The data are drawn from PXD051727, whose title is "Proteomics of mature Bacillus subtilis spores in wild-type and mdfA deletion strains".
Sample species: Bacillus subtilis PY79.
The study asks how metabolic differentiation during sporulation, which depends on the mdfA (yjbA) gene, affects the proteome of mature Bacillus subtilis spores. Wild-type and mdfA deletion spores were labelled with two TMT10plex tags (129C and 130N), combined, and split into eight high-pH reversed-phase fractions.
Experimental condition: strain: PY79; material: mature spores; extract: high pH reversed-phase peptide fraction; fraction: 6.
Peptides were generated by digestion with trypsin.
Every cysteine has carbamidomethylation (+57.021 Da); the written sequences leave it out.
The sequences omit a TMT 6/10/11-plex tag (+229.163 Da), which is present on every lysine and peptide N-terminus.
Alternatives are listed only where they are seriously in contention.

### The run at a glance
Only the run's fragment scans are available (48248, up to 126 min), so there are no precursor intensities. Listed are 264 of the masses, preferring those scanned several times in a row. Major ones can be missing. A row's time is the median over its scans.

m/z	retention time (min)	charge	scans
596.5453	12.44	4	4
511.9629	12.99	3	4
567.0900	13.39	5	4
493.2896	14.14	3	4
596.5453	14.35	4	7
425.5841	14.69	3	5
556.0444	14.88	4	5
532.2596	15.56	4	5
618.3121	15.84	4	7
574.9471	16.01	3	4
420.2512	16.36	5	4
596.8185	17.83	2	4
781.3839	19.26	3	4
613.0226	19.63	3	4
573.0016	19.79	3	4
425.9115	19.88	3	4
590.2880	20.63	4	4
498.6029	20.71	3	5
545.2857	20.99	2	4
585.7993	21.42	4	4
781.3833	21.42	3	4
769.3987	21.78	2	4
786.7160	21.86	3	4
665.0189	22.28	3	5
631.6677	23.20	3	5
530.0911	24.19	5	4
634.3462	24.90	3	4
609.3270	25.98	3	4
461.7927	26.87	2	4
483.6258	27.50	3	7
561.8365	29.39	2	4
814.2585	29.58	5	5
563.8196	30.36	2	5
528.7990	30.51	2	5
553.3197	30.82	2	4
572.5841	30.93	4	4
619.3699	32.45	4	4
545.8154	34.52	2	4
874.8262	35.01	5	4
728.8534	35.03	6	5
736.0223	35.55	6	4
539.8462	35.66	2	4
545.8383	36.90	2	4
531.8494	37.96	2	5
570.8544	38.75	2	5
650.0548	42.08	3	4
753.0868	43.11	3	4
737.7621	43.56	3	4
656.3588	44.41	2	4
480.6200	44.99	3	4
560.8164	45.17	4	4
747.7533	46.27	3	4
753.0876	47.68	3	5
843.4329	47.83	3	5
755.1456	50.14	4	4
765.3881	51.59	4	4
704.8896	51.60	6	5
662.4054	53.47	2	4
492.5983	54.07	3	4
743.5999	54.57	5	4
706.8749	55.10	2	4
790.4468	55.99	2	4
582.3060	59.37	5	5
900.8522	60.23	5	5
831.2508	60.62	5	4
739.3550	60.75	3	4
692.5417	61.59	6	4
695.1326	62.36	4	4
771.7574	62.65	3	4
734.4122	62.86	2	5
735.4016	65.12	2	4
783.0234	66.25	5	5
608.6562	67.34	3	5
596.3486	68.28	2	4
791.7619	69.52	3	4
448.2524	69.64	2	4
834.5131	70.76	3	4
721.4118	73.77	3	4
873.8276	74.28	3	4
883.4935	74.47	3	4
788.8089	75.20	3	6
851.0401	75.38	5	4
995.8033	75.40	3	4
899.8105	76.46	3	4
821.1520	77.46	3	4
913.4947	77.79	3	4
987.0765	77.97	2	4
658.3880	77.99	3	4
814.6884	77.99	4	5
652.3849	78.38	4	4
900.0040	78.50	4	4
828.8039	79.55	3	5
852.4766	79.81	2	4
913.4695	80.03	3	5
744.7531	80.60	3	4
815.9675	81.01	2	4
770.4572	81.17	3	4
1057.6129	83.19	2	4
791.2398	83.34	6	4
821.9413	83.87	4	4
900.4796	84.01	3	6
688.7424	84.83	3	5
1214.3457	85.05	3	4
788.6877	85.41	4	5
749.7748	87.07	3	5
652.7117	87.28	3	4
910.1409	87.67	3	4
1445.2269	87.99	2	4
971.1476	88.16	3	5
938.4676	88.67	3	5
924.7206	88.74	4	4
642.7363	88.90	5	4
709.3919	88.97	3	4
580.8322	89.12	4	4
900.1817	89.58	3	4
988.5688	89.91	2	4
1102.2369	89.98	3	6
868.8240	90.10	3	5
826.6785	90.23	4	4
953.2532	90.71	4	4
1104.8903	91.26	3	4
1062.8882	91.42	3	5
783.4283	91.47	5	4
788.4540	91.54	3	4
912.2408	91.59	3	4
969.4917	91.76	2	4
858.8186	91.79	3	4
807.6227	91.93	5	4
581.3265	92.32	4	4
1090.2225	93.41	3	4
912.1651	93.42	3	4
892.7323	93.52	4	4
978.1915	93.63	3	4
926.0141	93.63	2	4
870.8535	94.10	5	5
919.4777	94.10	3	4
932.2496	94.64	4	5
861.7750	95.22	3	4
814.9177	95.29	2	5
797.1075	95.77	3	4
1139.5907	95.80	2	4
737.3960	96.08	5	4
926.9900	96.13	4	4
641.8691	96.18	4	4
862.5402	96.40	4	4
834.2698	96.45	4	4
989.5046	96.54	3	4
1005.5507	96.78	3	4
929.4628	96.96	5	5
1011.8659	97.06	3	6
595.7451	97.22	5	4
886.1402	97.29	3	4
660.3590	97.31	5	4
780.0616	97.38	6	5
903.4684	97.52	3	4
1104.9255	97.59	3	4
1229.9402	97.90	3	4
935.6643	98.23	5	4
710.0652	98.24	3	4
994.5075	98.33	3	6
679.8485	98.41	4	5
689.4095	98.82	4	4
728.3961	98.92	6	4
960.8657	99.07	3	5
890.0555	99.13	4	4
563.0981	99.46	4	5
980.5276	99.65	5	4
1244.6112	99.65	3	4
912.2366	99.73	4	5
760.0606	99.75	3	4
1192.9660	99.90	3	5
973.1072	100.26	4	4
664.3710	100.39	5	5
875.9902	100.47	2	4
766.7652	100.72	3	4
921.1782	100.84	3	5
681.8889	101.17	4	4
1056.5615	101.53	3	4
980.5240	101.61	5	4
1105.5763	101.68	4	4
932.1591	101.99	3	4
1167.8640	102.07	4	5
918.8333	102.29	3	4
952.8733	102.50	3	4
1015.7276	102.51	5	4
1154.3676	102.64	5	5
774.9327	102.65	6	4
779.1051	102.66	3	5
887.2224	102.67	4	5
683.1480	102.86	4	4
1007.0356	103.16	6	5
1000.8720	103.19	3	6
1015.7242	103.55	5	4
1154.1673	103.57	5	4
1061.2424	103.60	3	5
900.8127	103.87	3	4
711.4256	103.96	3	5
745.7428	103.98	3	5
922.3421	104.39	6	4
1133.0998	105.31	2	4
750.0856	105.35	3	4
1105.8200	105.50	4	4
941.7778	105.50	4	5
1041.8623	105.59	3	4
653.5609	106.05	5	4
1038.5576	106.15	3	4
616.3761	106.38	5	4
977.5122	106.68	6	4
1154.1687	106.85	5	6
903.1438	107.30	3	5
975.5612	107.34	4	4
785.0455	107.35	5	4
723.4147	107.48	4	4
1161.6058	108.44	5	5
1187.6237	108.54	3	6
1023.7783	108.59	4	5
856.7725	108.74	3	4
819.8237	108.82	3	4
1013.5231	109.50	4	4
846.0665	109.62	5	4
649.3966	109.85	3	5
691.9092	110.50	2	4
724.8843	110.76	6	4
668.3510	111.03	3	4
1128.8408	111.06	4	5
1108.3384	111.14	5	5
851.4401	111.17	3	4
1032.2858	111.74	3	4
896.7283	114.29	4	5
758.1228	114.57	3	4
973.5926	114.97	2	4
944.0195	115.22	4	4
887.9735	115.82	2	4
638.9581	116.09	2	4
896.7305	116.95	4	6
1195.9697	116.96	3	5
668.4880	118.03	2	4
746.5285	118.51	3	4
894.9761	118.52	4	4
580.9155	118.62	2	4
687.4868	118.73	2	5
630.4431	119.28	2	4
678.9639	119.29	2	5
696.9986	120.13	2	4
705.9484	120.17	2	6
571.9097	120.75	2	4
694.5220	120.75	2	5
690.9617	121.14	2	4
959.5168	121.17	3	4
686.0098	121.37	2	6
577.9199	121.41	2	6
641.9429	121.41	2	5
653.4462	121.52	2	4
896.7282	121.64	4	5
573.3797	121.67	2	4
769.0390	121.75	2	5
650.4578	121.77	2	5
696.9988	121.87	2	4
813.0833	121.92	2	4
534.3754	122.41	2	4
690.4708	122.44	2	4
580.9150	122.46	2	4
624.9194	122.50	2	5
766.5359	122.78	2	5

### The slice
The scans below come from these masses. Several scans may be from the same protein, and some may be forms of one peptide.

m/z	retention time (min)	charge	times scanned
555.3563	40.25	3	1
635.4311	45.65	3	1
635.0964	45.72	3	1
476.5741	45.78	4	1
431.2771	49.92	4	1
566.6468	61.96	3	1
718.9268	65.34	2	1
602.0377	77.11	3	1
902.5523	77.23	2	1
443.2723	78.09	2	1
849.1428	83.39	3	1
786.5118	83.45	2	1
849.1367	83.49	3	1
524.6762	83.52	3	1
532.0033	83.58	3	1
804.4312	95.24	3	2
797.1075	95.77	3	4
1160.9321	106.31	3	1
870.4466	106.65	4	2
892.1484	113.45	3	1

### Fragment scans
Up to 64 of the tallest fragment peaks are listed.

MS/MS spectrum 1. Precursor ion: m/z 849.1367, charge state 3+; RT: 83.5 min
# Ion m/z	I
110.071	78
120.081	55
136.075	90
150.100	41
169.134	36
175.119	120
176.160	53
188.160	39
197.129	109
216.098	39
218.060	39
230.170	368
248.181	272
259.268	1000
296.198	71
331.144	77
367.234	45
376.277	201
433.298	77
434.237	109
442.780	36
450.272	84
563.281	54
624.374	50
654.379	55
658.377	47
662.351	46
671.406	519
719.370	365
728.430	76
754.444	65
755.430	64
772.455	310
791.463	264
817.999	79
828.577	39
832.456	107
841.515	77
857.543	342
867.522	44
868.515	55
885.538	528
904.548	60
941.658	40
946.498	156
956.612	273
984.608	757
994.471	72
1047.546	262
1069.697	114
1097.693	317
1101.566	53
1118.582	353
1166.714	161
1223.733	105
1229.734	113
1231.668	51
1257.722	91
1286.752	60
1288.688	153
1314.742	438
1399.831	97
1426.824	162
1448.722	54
Peaks accounted for: y1 = 175.119, int TN = 216.098, int CG = 218.060, tag ion = 230.170, int LCG = 331.144, y4 = 434.237, y5 = 563.281, b4-NH3 = 654.379, y6 = 662.351, b4 = 671.406, y7 = 719.370, b5-H2O = 754.444, b5-NH3 = 755.430, b5 = 772.455, y8 = 832.456, a6 = 857.543, b6-H2O = 867.522, b6-NH3 = 868.515, b6 = 885.538, y9 = 946.498, a7 = 956.612, b7 = 984.608, y10 = 1047.546, a8 = 1069.697, b8 = 1097.693, y11-NH3 = 1101.566, y11 = 1118.582, a9 = 1229.734, y12 = 1231.668, b9 = 1257.722, a10 = 1286.752, y13 = 1288.688, b10 = 1314.742, y14 = 1448.722
Proposed peptide: RGIDTIVLCGIATNIGVESTAR (almost certain, 99%)

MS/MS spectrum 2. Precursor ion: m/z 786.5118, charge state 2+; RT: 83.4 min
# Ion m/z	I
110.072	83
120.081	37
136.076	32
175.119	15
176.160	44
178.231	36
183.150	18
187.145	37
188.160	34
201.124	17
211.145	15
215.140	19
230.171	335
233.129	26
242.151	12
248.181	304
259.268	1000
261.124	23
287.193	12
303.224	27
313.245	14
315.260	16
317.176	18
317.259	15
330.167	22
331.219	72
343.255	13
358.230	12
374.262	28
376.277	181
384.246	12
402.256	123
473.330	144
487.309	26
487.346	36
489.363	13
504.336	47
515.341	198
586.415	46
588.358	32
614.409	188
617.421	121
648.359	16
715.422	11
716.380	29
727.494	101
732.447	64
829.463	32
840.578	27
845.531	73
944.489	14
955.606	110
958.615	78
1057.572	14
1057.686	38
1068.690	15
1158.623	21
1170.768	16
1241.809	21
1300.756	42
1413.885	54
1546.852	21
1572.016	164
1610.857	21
Peaks accounted for: tag ion = 230.171, a1 = 303.224, b1 = 331.219, a2 = 374.262, y1 = 376.277, b2-H2O = 384.246, b2 = 402.256, y2-NH3 = 487.309, a3 = 487.346, y2 = 504.336, b3 = 515.341, a4 = 586.415, b4 = 614.409, y3 = 617.421, y4-NH3 = 715.422, b5 = 727.494, y4 = 732.447, b6 = 840.578, y5 = 845.531, b7 = 955.606, y6 = 958.615, y7 = 1057.686, b8 = 1068.690, y8 = 1170.768, y9 = 1241.809, precursor = 1572.016
Proposed peptide: TALVIIDLQK (almost certain, 99%)

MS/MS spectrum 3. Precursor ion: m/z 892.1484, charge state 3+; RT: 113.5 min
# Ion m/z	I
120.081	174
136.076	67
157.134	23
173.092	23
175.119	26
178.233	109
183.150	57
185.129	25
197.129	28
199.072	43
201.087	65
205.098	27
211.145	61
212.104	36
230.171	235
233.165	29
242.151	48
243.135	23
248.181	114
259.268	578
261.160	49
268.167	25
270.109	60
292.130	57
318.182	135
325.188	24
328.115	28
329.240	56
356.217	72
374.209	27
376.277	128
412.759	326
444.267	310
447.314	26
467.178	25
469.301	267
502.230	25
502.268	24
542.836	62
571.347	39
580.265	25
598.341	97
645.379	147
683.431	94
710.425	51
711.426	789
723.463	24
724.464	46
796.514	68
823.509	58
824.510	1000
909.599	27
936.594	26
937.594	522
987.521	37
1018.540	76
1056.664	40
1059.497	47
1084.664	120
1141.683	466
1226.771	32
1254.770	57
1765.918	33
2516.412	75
Peaks accounted for: immonium F = 120.081, y1 = 175.119, tag ion = 230.171, b4 = 645.379, b7 = 1018.540
Proposed peptide: TSLNPFELLELTQQIENELGR selected as M+1 (about even, 45%)

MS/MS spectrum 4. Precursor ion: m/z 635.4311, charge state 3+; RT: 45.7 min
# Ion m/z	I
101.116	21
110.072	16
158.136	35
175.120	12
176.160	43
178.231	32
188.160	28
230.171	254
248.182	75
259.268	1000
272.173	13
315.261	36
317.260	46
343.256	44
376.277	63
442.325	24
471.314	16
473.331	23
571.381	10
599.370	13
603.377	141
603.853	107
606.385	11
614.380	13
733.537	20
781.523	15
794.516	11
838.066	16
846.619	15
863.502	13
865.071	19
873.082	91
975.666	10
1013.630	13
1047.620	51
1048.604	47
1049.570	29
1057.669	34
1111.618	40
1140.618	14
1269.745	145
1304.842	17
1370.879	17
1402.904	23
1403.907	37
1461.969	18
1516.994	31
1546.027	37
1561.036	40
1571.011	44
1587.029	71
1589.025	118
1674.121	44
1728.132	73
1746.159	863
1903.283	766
Peaks accounted for: tag ion = 230.171, a1 = 315.261, b1 = 343.256, y1 = 376.277, b2 = 442.325, y2 = 733.537, y3 = 846.619, y4 = 975.666, b5 = 1057.669, y6 = 1461.969, y7 = 1561.036, precursor = 1903.283
Proposed peptide: IVKEEIKK selected as M+1 (highly likely, 90%)

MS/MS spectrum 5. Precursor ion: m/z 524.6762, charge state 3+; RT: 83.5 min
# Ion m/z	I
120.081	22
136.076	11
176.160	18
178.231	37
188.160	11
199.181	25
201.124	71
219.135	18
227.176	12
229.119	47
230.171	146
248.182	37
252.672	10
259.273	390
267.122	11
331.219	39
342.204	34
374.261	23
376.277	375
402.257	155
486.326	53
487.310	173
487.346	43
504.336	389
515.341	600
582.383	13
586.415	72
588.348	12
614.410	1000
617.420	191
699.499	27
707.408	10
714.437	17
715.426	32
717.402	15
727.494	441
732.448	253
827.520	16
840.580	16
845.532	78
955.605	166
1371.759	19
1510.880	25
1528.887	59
The same neutral mass as scan 2, at another charge and at about the same time. Shared peaks include that scan's b5, b6, b7, y1, y2, y3, y4 and y5.
Peaks accounted for: int II-CO = 199.181, int ID-CO = 201.124, int II = 227.176, int ID = 229.119, tag ion = 230.171, y2++ = 252.672, b1 = 331.219, int IID = 342.204, a2 = 374.261, y1 = 376.277, b2 = 402.257, y2-H2O = 486.326, y2-NH3 = 487.310, a3 = 487.346, y2 = 504.336, b3 = 515.341, a4 = 586.415, b4 = 614.410, y3 = 617.420, a5 = 699.499, y4-H2O = 714.437, y4-NH3 = 715.426, b5 = 727.494, y4 = 732.448, y5-H2O = 827.520, b6 = 840.580, y5 = 845.532, b7 = 955.605
Proposed peptide: TALVIIDLQK (almost certain, 99%)

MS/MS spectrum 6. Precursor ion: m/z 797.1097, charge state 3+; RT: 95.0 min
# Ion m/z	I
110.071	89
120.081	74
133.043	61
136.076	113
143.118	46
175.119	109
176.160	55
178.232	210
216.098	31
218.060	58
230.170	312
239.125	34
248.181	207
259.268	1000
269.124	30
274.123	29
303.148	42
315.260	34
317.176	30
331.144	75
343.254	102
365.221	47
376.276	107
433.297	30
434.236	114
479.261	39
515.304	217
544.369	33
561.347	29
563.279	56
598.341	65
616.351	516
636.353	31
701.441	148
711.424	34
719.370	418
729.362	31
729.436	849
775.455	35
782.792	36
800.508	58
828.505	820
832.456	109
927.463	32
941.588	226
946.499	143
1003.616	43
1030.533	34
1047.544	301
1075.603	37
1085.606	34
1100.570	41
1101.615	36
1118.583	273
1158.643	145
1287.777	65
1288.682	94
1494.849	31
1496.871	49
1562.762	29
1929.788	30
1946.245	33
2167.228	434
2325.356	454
Relative to scan 1, the neutral mass is about 156.08 Da lighter. The peaks in common include scan 1's y4, y5, y7, y8, y9, y10, y11 and y13. Moved by the same mass: that scan's b10 to 1158.643 (b9 here).
Peaks accounted for: immonium C(cam) = 133.043, y1 = 175.119, int TN = 216.098, int CG = 218.060, tag ion = 230.170, int LC = 274.123, int LCG = 331.144, y4 = 434.236, b3 = 515.304, y5 = 563.279, b4-H2O = 598.341, b4 = 616.351, a5 = 701.441, b5-H2O = 711.424, y7 = 719.370, b5 = 729.436, a6 = 800.508, b6 = 828.505, y8 = 832.456, b7 = 941.588, y9 = 946.499, y10 = 1047.544, y11-H2O = 1100.570, b8 = 1101.615, y11 = 1118.583, b9 = 1158.643, y13 = 1288.682
Proposed peptide: GIDTIVLCGIATNIGVESTAR (highly likely, 90%)

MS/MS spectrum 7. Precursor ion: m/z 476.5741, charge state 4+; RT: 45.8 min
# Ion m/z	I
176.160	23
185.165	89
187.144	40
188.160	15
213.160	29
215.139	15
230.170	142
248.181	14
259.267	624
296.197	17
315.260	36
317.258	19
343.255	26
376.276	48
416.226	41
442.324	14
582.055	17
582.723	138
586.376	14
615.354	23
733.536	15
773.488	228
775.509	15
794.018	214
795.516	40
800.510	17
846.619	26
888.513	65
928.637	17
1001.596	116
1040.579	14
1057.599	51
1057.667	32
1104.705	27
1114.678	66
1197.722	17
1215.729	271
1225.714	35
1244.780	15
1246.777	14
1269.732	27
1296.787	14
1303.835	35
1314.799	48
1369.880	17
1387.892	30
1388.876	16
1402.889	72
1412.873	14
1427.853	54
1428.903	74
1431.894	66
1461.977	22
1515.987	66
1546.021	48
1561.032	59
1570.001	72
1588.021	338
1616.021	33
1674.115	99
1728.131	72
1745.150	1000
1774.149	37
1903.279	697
Peaks accounted for: tag ion = 230.170, a1 = 315.260, b1 = 343.255, y1 = 376.276, b2 = 442.324, y2 = 733.536, y3 = 846.619, b5 = 1057.667, y5 = 1104.705, y7 = 1561.032, precursor = 1903.279
Proposed peptide: IVKEEIKK (highly likely, 90%)

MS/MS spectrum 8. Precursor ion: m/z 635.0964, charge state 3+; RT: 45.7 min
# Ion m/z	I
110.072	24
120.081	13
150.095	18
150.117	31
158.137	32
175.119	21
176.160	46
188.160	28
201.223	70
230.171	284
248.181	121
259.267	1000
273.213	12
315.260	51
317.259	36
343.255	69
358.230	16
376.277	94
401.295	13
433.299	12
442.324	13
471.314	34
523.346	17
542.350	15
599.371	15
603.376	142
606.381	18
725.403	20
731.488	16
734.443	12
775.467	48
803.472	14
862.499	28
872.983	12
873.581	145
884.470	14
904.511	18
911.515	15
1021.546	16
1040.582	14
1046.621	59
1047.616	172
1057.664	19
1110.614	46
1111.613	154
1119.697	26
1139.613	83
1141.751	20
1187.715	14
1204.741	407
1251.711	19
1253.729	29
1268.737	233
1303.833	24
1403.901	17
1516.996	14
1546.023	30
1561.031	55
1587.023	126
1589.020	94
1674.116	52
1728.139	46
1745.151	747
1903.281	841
The same neutral mass as scan 7, in a different charge state and at about the same time. Recurring here: scan 7's b1, b2, b5, y1 and y7.
Peaks accounted for: tag ion = 230.171, a1 = 315.260, b1 = 343.255, y1 = 376.277, b2 = 442.324, y6++ = 731.488, b5 = 1057.664, y7 = 1561.031, precursor = 1903.281
Proposed peptide: IVKEEIKK (highly likely, 90%)

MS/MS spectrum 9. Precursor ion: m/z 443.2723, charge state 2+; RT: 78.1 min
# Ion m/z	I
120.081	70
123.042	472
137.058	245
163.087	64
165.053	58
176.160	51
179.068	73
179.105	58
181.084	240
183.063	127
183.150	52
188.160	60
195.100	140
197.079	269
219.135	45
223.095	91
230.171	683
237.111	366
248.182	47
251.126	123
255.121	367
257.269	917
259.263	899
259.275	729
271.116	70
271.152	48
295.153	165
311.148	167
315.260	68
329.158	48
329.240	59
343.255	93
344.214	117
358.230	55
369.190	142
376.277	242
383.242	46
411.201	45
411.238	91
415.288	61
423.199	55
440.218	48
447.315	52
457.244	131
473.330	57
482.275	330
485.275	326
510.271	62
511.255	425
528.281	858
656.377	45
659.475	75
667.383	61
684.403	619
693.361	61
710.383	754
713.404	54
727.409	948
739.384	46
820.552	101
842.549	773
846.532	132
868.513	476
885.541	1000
Peaks accounted for: no assignments
Proposed peptide: unknown

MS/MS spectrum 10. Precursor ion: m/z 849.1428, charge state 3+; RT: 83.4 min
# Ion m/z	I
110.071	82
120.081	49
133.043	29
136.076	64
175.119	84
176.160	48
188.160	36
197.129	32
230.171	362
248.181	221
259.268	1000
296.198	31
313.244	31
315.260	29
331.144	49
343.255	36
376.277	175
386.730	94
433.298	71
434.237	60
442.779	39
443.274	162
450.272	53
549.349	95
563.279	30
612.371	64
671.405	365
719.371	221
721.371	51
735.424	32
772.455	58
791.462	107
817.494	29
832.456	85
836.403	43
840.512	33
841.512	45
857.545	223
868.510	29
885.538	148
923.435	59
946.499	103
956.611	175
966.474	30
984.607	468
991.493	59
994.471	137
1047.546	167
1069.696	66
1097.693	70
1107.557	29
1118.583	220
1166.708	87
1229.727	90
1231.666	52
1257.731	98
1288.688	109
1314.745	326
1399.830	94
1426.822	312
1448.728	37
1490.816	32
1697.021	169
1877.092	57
The same precursor as scan 1 and at about the same time. Shared peaks include scan 1's y7, y8, y9, y10, y11, y12, y13 and y14.
Peaks accounted for: immonium C(cam) = 133.043, y1 = 175.119, tag ion = 230.171, int LCG = 331.144, b5++ = 386.730, y4 = 434.237, b6++ = 443.274, b8++ = 549.349, y5 = 563.279, b4 = 671.405, y7 = 719.371, b5 = 772.455, b13-H2O++ = 791.462, y8 = 832.456, a6 = 857.545, b6-NH3 = 868.510, b6 = 885.538, y9 = 946.499, a7 = 956.611, b7 = 984.607, y10 = 1047.546, a8 = 1069.696, b8 = 1097.693, y11 = 1118.583, a9 = 1229.727, y12 = 1231.666, b9 = 1257.731, y13 = 1288.688, b10 = 1314.745, y14 = 1448.728
Proposed peptide: RGIDTIVLCGIATNIGVESTAR (highly likely, 90%)

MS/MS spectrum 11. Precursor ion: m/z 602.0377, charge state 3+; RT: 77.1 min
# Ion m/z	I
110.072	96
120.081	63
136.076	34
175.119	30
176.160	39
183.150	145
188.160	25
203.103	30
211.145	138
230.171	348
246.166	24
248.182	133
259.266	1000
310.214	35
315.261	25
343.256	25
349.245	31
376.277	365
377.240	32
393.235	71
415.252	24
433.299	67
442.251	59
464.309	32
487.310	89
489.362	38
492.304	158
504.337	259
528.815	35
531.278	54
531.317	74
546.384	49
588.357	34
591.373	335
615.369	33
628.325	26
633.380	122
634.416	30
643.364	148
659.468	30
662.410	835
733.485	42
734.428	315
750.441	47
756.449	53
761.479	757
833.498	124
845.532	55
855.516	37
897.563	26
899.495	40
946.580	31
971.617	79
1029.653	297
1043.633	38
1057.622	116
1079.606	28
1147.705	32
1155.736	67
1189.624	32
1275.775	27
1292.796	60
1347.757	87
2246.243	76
Peaks accounted for: immonium Y = 136.076, int PL-CO = 183.150, int PL = 211.145, tag ion = 230.171, int VPL = 310.214, y1 = 376.277, b1 = 393.235, a2 = 464.309, y2-NH3 = 487.310, b2 = 492.304, y2 = 504.337, b3 = 591.373, y3-H2O = 615.369, y3 = 633.380, a4 = 634.416, b4 = 662.410, a5 = 733.485, y4 = 734.428, b5 = 761.479, y5 = 833.498, y6 = 946.580, b7 = 971.617, y7 = 1043.633
Proposed peptide: YVVAVPLVTEQK (almost certain, 99%)

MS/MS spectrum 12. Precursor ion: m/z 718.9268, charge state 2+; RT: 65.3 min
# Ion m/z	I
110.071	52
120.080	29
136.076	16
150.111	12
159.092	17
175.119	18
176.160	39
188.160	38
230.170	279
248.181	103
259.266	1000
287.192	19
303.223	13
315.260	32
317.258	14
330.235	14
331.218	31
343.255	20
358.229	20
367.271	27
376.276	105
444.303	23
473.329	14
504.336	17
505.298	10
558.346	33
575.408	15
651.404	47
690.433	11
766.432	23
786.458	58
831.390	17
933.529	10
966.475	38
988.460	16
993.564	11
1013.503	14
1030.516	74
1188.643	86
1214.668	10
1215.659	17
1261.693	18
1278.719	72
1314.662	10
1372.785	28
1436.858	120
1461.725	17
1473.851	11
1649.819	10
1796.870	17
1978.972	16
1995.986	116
Peaks accounted for: immonium F = 120.080, tag ion = 230.170, a1 = 303.223, b1 = 331.218, y1 = 376.276, b2 = 444.303, y2 = 504.336, b3 = 558.346, y3 = 651.404, y4 = 766.432, b5 = 786.458, b6 = 933.529, y6 = 993.564, precursor = 1436.858
Proposed peptide: TLNIDFQK (highly likely, 90%)

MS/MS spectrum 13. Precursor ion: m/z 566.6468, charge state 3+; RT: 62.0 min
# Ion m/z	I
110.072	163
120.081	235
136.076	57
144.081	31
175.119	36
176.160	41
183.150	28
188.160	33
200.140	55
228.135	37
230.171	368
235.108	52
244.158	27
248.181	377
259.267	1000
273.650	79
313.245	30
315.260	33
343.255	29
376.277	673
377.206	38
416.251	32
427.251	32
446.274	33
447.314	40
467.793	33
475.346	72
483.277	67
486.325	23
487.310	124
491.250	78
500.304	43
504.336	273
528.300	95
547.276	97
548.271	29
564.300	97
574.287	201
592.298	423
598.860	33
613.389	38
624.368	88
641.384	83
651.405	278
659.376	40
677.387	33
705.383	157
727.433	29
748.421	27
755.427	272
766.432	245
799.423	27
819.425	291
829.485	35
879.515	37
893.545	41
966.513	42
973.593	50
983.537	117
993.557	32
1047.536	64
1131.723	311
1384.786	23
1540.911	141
Compared with scan 12, this peptide measures about 261.08 Da heavier. Shared peaks include scan 12's y1, y2, y3, y4 and y6. Shifted by that mass: that scan's b1 to 592.298 (b3 here), b2 to 705.383 (b4 here), b3 to 819.425 (b5 here), b5 to 1047.536 (b7 here).
Peaks accounted for: immonium F = 120.081, int LN-CO = 200.140, int LN = 228.135, tag ion = 230.171, y2-NH3++ = 244.158, y1 = 376.277, b1 = 377.206, b2-CH4SO = 427.251, y2-H2O = 486.325, y2-NH3 = 487.310, b2 = 491.250, y2 = 504.336, b3-CH4SO = 528.300, a3 = 564.300, b3-H2O = 574.287, b3 = 592.298, b4-CH4SO = 641.384, y3 = 651.405, a4 = 677.387, b4 = 705.383, y4-H2O = 748.421, b5-CH4SO = 755.427, y4 = 766.432, b5 = 819.425, y5 = 879.515, b7-CH4SO = 983.537, y6 = 993.557, b7 = 1047.536
Proposed peptide: M[+15.9949]NTLNIDFQK (almost certain, 99%)

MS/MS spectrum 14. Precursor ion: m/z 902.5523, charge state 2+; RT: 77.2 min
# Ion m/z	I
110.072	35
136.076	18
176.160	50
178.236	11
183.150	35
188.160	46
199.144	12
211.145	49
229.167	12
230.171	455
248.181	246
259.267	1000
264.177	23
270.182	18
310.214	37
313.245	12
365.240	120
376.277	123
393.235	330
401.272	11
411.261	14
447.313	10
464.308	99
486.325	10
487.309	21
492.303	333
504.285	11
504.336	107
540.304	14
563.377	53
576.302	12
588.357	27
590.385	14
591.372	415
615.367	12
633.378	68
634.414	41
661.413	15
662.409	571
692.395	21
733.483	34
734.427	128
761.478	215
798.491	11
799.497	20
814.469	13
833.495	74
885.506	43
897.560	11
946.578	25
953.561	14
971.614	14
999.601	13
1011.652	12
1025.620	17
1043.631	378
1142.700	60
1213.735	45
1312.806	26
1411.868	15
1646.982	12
The same neutral mass as scan 11, in a different charge state and at about the same time. Shared peaks include that scan's b7, y1, y2, y3, y4, y5, y6 and y7.
Peaks accounted for: immonium Y = 136.076, int PL-CO = 183.150, int VV = 199.144, int PL = 211.145, tag ion = 230.171, int VVA = 270.182, int VPL = 310.214, a1 = 365.240, y1 = 376.277, b1 = 393.235, int PLVT = 411.261, a2 = 464.308, y2-H2O = 486.325, y2-NH3 = 487.309, b2 = 492.303, y2 = 504.336, int PLVTE = 540.304, a3 = 563.377, b3 = 591.372, y3-H2O = 615.367, y3 = 633.378, a4 = 634.414, b4 = 662.409, a5 = 733.483, y4 = 734.427, b5 = 761.478, y5 = 833.495, y6 = 946.578, b7 = 971.614, y7-H2O = 1025.620, y7 = 1043.631, y8 = 1142.700, y9 = 1213.735, y10 = 1312.806, y11 = 1411.868
Proposed peptide: YVVAVPLVTEQK (almost certain, 99%)

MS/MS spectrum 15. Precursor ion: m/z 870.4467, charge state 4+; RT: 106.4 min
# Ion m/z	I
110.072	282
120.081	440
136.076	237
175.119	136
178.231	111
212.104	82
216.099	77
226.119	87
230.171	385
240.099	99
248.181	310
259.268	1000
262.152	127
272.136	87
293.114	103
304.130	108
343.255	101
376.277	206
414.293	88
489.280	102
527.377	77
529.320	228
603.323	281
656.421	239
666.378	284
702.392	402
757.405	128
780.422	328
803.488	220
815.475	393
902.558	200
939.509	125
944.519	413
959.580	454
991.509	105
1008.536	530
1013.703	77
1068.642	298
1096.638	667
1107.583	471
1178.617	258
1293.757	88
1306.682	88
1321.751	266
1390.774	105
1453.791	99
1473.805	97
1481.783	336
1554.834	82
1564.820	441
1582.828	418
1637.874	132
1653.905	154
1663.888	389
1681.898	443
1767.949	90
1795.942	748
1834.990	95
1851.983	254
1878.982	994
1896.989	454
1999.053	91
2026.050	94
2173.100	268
Peaks accounted for: immonium H = 110.072, immonium F = 120.081, immonium Y = 136.076, y1 = 175.119, int NT = 216.099, int PQ = 226.119, tag ion = 230.171, y2-NH3 = 272.136, int YE = 293.114, b1 = 343.255, b2 = 414.293, y4 = 489.280, b3 = 527.377, y5 = 603.323, b4 = 656.421, y6 = 702.392, b5 = 803.488, y7 = 815.475, b6 = 902.558, y8 = 944.519, b7 = 959.580, a8 = 1068.642, b8 = 1096.638, y9 = 1107.583, y10 = 1178.617, a10 = 1293.757, y11 = 1306.682, b10 = 1321.751, a11 = 1453.791, b11 = 1481.783, a12 = 1554.834, b12-H2O = 1564.820, b12 = 1582.828, a13 = 1653.905, b13-H2O = 1663.888, b13 = 1681.898, a14 = 1767.949, b14 = 1795.942, b15-H2O = 1878.982, b15 = 1896.989, b16-H2O = 2026.050, b17 = 2173.100
Proposed peptide: IALEFVGHPQCTVNTFEQAYEIVNTVNR (almost certain, 99%)

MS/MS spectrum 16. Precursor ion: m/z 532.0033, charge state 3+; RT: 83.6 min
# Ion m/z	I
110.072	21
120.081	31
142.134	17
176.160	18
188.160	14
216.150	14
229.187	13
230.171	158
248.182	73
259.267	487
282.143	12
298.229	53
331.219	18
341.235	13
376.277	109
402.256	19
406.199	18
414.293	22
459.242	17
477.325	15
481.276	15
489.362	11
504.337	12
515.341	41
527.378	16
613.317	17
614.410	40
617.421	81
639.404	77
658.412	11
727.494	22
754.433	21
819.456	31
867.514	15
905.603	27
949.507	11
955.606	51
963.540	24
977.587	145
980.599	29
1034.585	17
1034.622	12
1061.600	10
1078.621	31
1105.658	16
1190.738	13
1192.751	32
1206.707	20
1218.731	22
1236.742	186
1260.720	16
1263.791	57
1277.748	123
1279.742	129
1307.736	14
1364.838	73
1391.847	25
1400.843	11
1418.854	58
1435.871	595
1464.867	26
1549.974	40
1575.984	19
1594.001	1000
Against scan 2, this peptide measures about 21.98 Da heavier. Shared peaks include scan 2's b1, b2, b3, b4, b5, y1, y2 and y3. Shifted by that mass: that scan's b7 to 977.587, y4 to 754.433, y5 to 867.514, y6 to 980.599, y8 to 1192.751.
Peaks accounted for: tag ion = 230.171, b1 = 331.219, y1 = 376.277, b2 = 402.256, y2 = 504.337, b3 = 515.341, b4 = 614.410, y3 = 617.421, b5 = 727.494, y4 = 754.433, y5 = 867.514, b7 = 977.587, y6 = 980.599, a9 = 1190.738, y8 = 1192.751, b9 = 1218.731, y9 = 1263.791, precursor = 1594.001
Proposed peptide: TALVIIDLQK, carrying a sodium ion in place of a proton (+21.982 Da) at an undetermined site (highly likely, 90%)

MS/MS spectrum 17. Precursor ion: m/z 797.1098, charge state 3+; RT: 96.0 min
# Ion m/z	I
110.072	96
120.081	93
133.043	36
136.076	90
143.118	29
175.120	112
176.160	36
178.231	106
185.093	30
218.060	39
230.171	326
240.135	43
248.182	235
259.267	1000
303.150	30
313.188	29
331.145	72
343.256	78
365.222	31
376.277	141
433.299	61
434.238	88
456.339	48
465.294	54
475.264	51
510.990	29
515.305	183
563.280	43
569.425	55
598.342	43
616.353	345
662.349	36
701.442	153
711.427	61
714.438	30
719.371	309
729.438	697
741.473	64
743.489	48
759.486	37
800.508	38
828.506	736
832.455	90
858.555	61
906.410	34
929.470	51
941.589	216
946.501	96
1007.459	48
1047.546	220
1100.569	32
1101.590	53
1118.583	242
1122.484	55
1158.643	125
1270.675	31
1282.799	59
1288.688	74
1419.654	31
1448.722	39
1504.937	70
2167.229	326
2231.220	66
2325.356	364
The same precursor as scan 6. The peaks in common include scan 6's y4, y5, y7, y8, y9, y10, y11 and y13.
Peaks accounted for: immonium C(cam) = 133.043, y1 = 175.120, int CG = 218.060, tag ion = 230.171, int LCG = 331.145, y4 = 434.238, b3 = 515.305, y5 = 563.280, b4-H2O = 598.342, b4 = 616.353, y6 = 662.349, a5 = 701.442, b5-H2O = 711.427, y7 = 719.371, b5 = 729.438, a6 = 800.508, b6 = 828.506, y8 = 832.455, y9-NH3 = 929.470, b7 = 941.589, y9 = 946.501, y10 = 1047.546, y11-H2O = 1100.569, y11 = 1118.583, b9 = 1158.643, y13-H2O = 1270.675, y13 = 1288.688, y14 = 1448.722
Proposed peptide: GIDTIVLCGIATNIGVESTAR (highly likely, 90%)

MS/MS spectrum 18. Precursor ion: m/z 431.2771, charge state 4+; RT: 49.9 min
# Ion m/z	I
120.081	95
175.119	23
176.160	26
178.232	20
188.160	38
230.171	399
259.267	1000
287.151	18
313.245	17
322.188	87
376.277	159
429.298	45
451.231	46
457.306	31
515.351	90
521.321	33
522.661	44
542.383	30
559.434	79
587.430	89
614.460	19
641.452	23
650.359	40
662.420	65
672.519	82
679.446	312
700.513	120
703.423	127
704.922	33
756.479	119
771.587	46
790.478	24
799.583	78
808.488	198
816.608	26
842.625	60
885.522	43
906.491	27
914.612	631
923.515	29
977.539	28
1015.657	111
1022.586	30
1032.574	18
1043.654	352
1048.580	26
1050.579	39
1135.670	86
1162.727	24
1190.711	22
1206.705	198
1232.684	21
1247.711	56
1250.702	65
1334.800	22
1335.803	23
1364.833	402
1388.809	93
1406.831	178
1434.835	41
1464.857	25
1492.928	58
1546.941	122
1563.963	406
Peaks accounted for: immonium F = 120.081, tag ion = 230.171, y1 = 376.277, y2-NH3 = 515.351, a1 = 559.434, b1 = 587.430, y3-NH3 = 662.420, a2 = 672.519, y3 = 679.446, b2 = 700.513, a3 = 771.587, y4-H2O = 790.478, b3 = 799.583, y4 = 808.488, y5-NH3 = 906.491, b4 = 914.612, y5 = 923.515, a5 = 1015.657, y6 = 1022.586, b5 = 1043.654, y7 = 1135.670, a6 = 1162.727, b6 = 1190.711
Proposed peptide: KLVDEFRK (almost certain, 99%)

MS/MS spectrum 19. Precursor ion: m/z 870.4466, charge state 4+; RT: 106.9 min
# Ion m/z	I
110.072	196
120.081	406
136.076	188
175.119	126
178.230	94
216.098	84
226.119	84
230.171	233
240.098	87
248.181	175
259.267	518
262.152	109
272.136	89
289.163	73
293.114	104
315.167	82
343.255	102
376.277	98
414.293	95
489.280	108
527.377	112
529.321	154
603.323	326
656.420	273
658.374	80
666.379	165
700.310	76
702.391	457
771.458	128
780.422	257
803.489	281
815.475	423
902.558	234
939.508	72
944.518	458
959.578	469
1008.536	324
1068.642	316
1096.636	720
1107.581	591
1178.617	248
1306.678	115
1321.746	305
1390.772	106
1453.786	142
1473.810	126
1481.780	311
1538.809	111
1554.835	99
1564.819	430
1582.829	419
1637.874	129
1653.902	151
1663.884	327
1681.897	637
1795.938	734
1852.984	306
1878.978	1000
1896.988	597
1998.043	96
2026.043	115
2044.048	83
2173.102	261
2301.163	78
Same precursor as scan 15. The peaks in common include that scan's y4, y5, y6, y7, y8, y9, y10 and y11.
Peaks accounted for: immonium H = 110.072, immonium F = 120.081, immonium Y = 136.076, y1 = 175.119, int NT = 216.098, int PQ = 226.119, tag ion = 230.171, y2-NH3 = 272.136, y2 = 289.163, int YE = 293.114, int TVN = 315.167, b1 = 343.255, b2 = 414.293, y4 = 489.280, b3 = 527.377, y5 = 603.323, b4 = 656.420, int PQCTVN = 700.310, y6 = 702.391, b5 = 803.489, y7 = 815.475, b6 = 902.558, y8 = 944.518, b7 = 959.578, a8 = 1068.642, b8 = 1096.636, y9 = 1107.581, y10 = 1178.617, y11 = 1306.678, b10 = 1321.746, a11 = 1453.786, b11 = 1481.780, a12 = 1554.835, b12-H2O = 1564.819, b12 = 1582.829, a13 = 1653.902, b13-H2O = 1663.884, b13 = 1681.897, b14 = 1795.938, b15-H2O = 1878.978, b15 = 1896.988, b16-H2O = 2026.043, b16 = 2044.048, b17 = 2173.102, b18 = 2301.163
Proposed peptide: IALEFVGHPQCTVNTFEQAYEIVNTVNR (almost certain, 99%)

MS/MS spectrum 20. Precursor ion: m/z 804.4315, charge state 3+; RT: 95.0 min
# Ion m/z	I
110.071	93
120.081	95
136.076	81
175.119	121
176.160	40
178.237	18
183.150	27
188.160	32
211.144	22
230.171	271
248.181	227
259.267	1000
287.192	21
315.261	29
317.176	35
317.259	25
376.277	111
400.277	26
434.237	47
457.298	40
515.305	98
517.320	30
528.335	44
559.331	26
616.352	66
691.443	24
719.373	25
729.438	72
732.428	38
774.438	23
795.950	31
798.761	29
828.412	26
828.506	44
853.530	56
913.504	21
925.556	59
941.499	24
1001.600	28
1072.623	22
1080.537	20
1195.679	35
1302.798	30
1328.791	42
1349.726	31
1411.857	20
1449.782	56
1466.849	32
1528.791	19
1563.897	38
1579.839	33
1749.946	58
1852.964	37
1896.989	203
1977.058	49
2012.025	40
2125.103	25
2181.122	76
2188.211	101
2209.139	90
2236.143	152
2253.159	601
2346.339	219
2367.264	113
Peaks accounted for: no assignments
Proposed peptide: not identified

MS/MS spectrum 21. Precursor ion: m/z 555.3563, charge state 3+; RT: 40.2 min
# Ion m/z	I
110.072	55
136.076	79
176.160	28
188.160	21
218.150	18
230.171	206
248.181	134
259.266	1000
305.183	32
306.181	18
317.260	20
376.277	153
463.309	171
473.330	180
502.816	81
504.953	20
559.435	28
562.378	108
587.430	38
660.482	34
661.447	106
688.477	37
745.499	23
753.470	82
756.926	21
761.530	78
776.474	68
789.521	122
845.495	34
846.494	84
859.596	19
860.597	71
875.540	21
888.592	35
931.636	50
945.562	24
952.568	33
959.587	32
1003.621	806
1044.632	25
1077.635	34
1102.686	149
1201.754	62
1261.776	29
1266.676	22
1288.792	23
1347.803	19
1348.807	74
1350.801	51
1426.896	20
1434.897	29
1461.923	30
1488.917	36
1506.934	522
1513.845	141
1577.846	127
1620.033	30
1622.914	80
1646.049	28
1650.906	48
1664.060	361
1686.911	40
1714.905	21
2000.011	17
Peaks accounted for: tag ion = 230.171, y1 = 376.277, y2 = 463.309, a1 = 559.435, y3 = 562.378, b1 = 587.430, a2 = 660.482, y4 = 661.447, b2 = 688.477, a3 = 761.530, y5 = 776.474, b3 = 789.521, a4 = 860.597, y6 = 875.540, b4 = 888.592, b5 = 1003.621, y8 = 1077.635, b6 = 1102.686, b7 = 1201.754, b8 = 1288.792, precursor = 1664.060
Proposed peptide: KTTVDVVSK (almost certain, 99%)

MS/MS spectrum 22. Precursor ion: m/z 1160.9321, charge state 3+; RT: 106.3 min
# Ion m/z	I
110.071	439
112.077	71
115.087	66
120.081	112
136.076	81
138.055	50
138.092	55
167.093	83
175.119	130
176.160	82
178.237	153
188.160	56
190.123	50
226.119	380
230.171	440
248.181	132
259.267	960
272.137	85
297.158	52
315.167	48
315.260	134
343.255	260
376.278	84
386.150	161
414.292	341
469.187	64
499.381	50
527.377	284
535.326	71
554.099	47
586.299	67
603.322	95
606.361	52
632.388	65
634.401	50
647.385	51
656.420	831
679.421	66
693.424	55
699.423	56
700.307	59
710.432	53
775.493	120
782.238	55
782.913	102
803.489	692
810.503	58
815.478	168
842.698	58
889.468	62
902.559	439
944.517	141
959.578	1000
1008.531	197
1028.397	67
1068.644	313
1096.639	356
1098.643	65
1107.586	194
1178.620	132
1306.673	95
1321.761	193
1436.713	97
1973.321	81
Peaks accounted for: immonium H = 110.071, immonium F = 120.081, immonium Y = 136.076, y1 = 175.119, int PQ = 226.119, tag ion = 230.171, y2-NH3 = 272.137, int TVN-H2O = 297.158, int TVN = 315.167, a1 = 315.260, b1 = 343.255, int PQC = 386.150, b2 = 414.292, a3 = 499.381, b3 = 527.377, y5-NH3 = 586.299, y5 = 603.322, b4 = 656.420, int PQCTVN = 700.307, a5 = 775.493, b12-H2O++ = 782.913, b5 = 803.489, y7 = 815.478, b14-H2O++ = 889.468, b6 = 902.559, y8 = 944.517, b7 = 959.578, a8 = 1068.644, b8 = 1096.639, y9 = 1107.586, y10 = 1178.620, y11 = 1306.673, b10 = 1321.761
Proposed peptide: IALEFVGHPQCTVNTFEQAYEIVNTVNR selected as M+2 (highly likely, 95%)

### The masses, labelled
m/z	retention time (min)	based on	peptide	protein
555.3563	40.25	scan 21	KTTVDVVSK	iolI
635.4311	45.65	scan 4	IVKEEIKK selected as M+1	iolI
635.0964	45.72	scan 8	IVKEEIKK	iolI
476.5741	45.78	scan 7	IVKEEIKK	iolI
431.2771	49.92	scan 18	KLVDEFRK	ywoC
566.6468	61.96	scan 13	M[+15.9949]NTLNIDFQK	ywoC
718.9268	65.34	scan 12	TLNIDFQK	ywoC
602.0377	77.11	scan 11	YVVAVPLVTEQK	iolI
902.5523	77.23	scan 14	YVVAVPLVTEQK	iolI
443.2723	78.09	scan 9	unassigned	-
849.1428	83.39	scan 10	RGIDTIVLCGIATNIGVESTAR	ywoC
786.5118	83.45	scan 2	TALVIIDLQK	ywoC
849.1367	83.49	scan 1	RGIDTIVLCGIATNIGVESTAR	ywoC
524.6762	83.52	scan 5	TALVIIDLQK	ywoC
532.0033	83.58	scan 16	TALVIIDLQK plus a sodium ion in place of a proton (+21.982 Da), site not determined	ywoC
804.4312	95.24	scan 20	unassigned	-
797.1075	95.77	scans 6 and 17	GIDTIVLCGIATNIGVESTAR	ywoC
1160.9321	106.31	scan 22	IALEFVGHPQCTVNTFEQAYEIVNTVNR selected as M+2	iolI
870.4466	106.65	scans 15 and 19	IALEFVGHPQCTVNTFEQAYEIVNTVNR	iolI
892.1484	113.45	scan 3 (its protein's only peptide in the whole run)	TSLNPFELLELTQQIENELGR selected as M+1 (only a guess)	folK, if the peptide is right (rests on one peptide)

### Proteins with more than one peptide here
- Scans 1, 2, 5, 6, 10, 12, 13, 16, 17 and 18: 6 peptides of Uncharacterized isochorismatase family protein YwoC (ywoC, P94573). These scans cover residues 2-21, 38-45 and 119-140 of its 189 residues.
- Scans 4, 7, 8, 11, 14, 15, 19, 21 and 22: 4 peptides of Inosose isomerase (iolI, P42419). These scans cover residues 100-119, 139-166 and 266-274 of its 278 residues.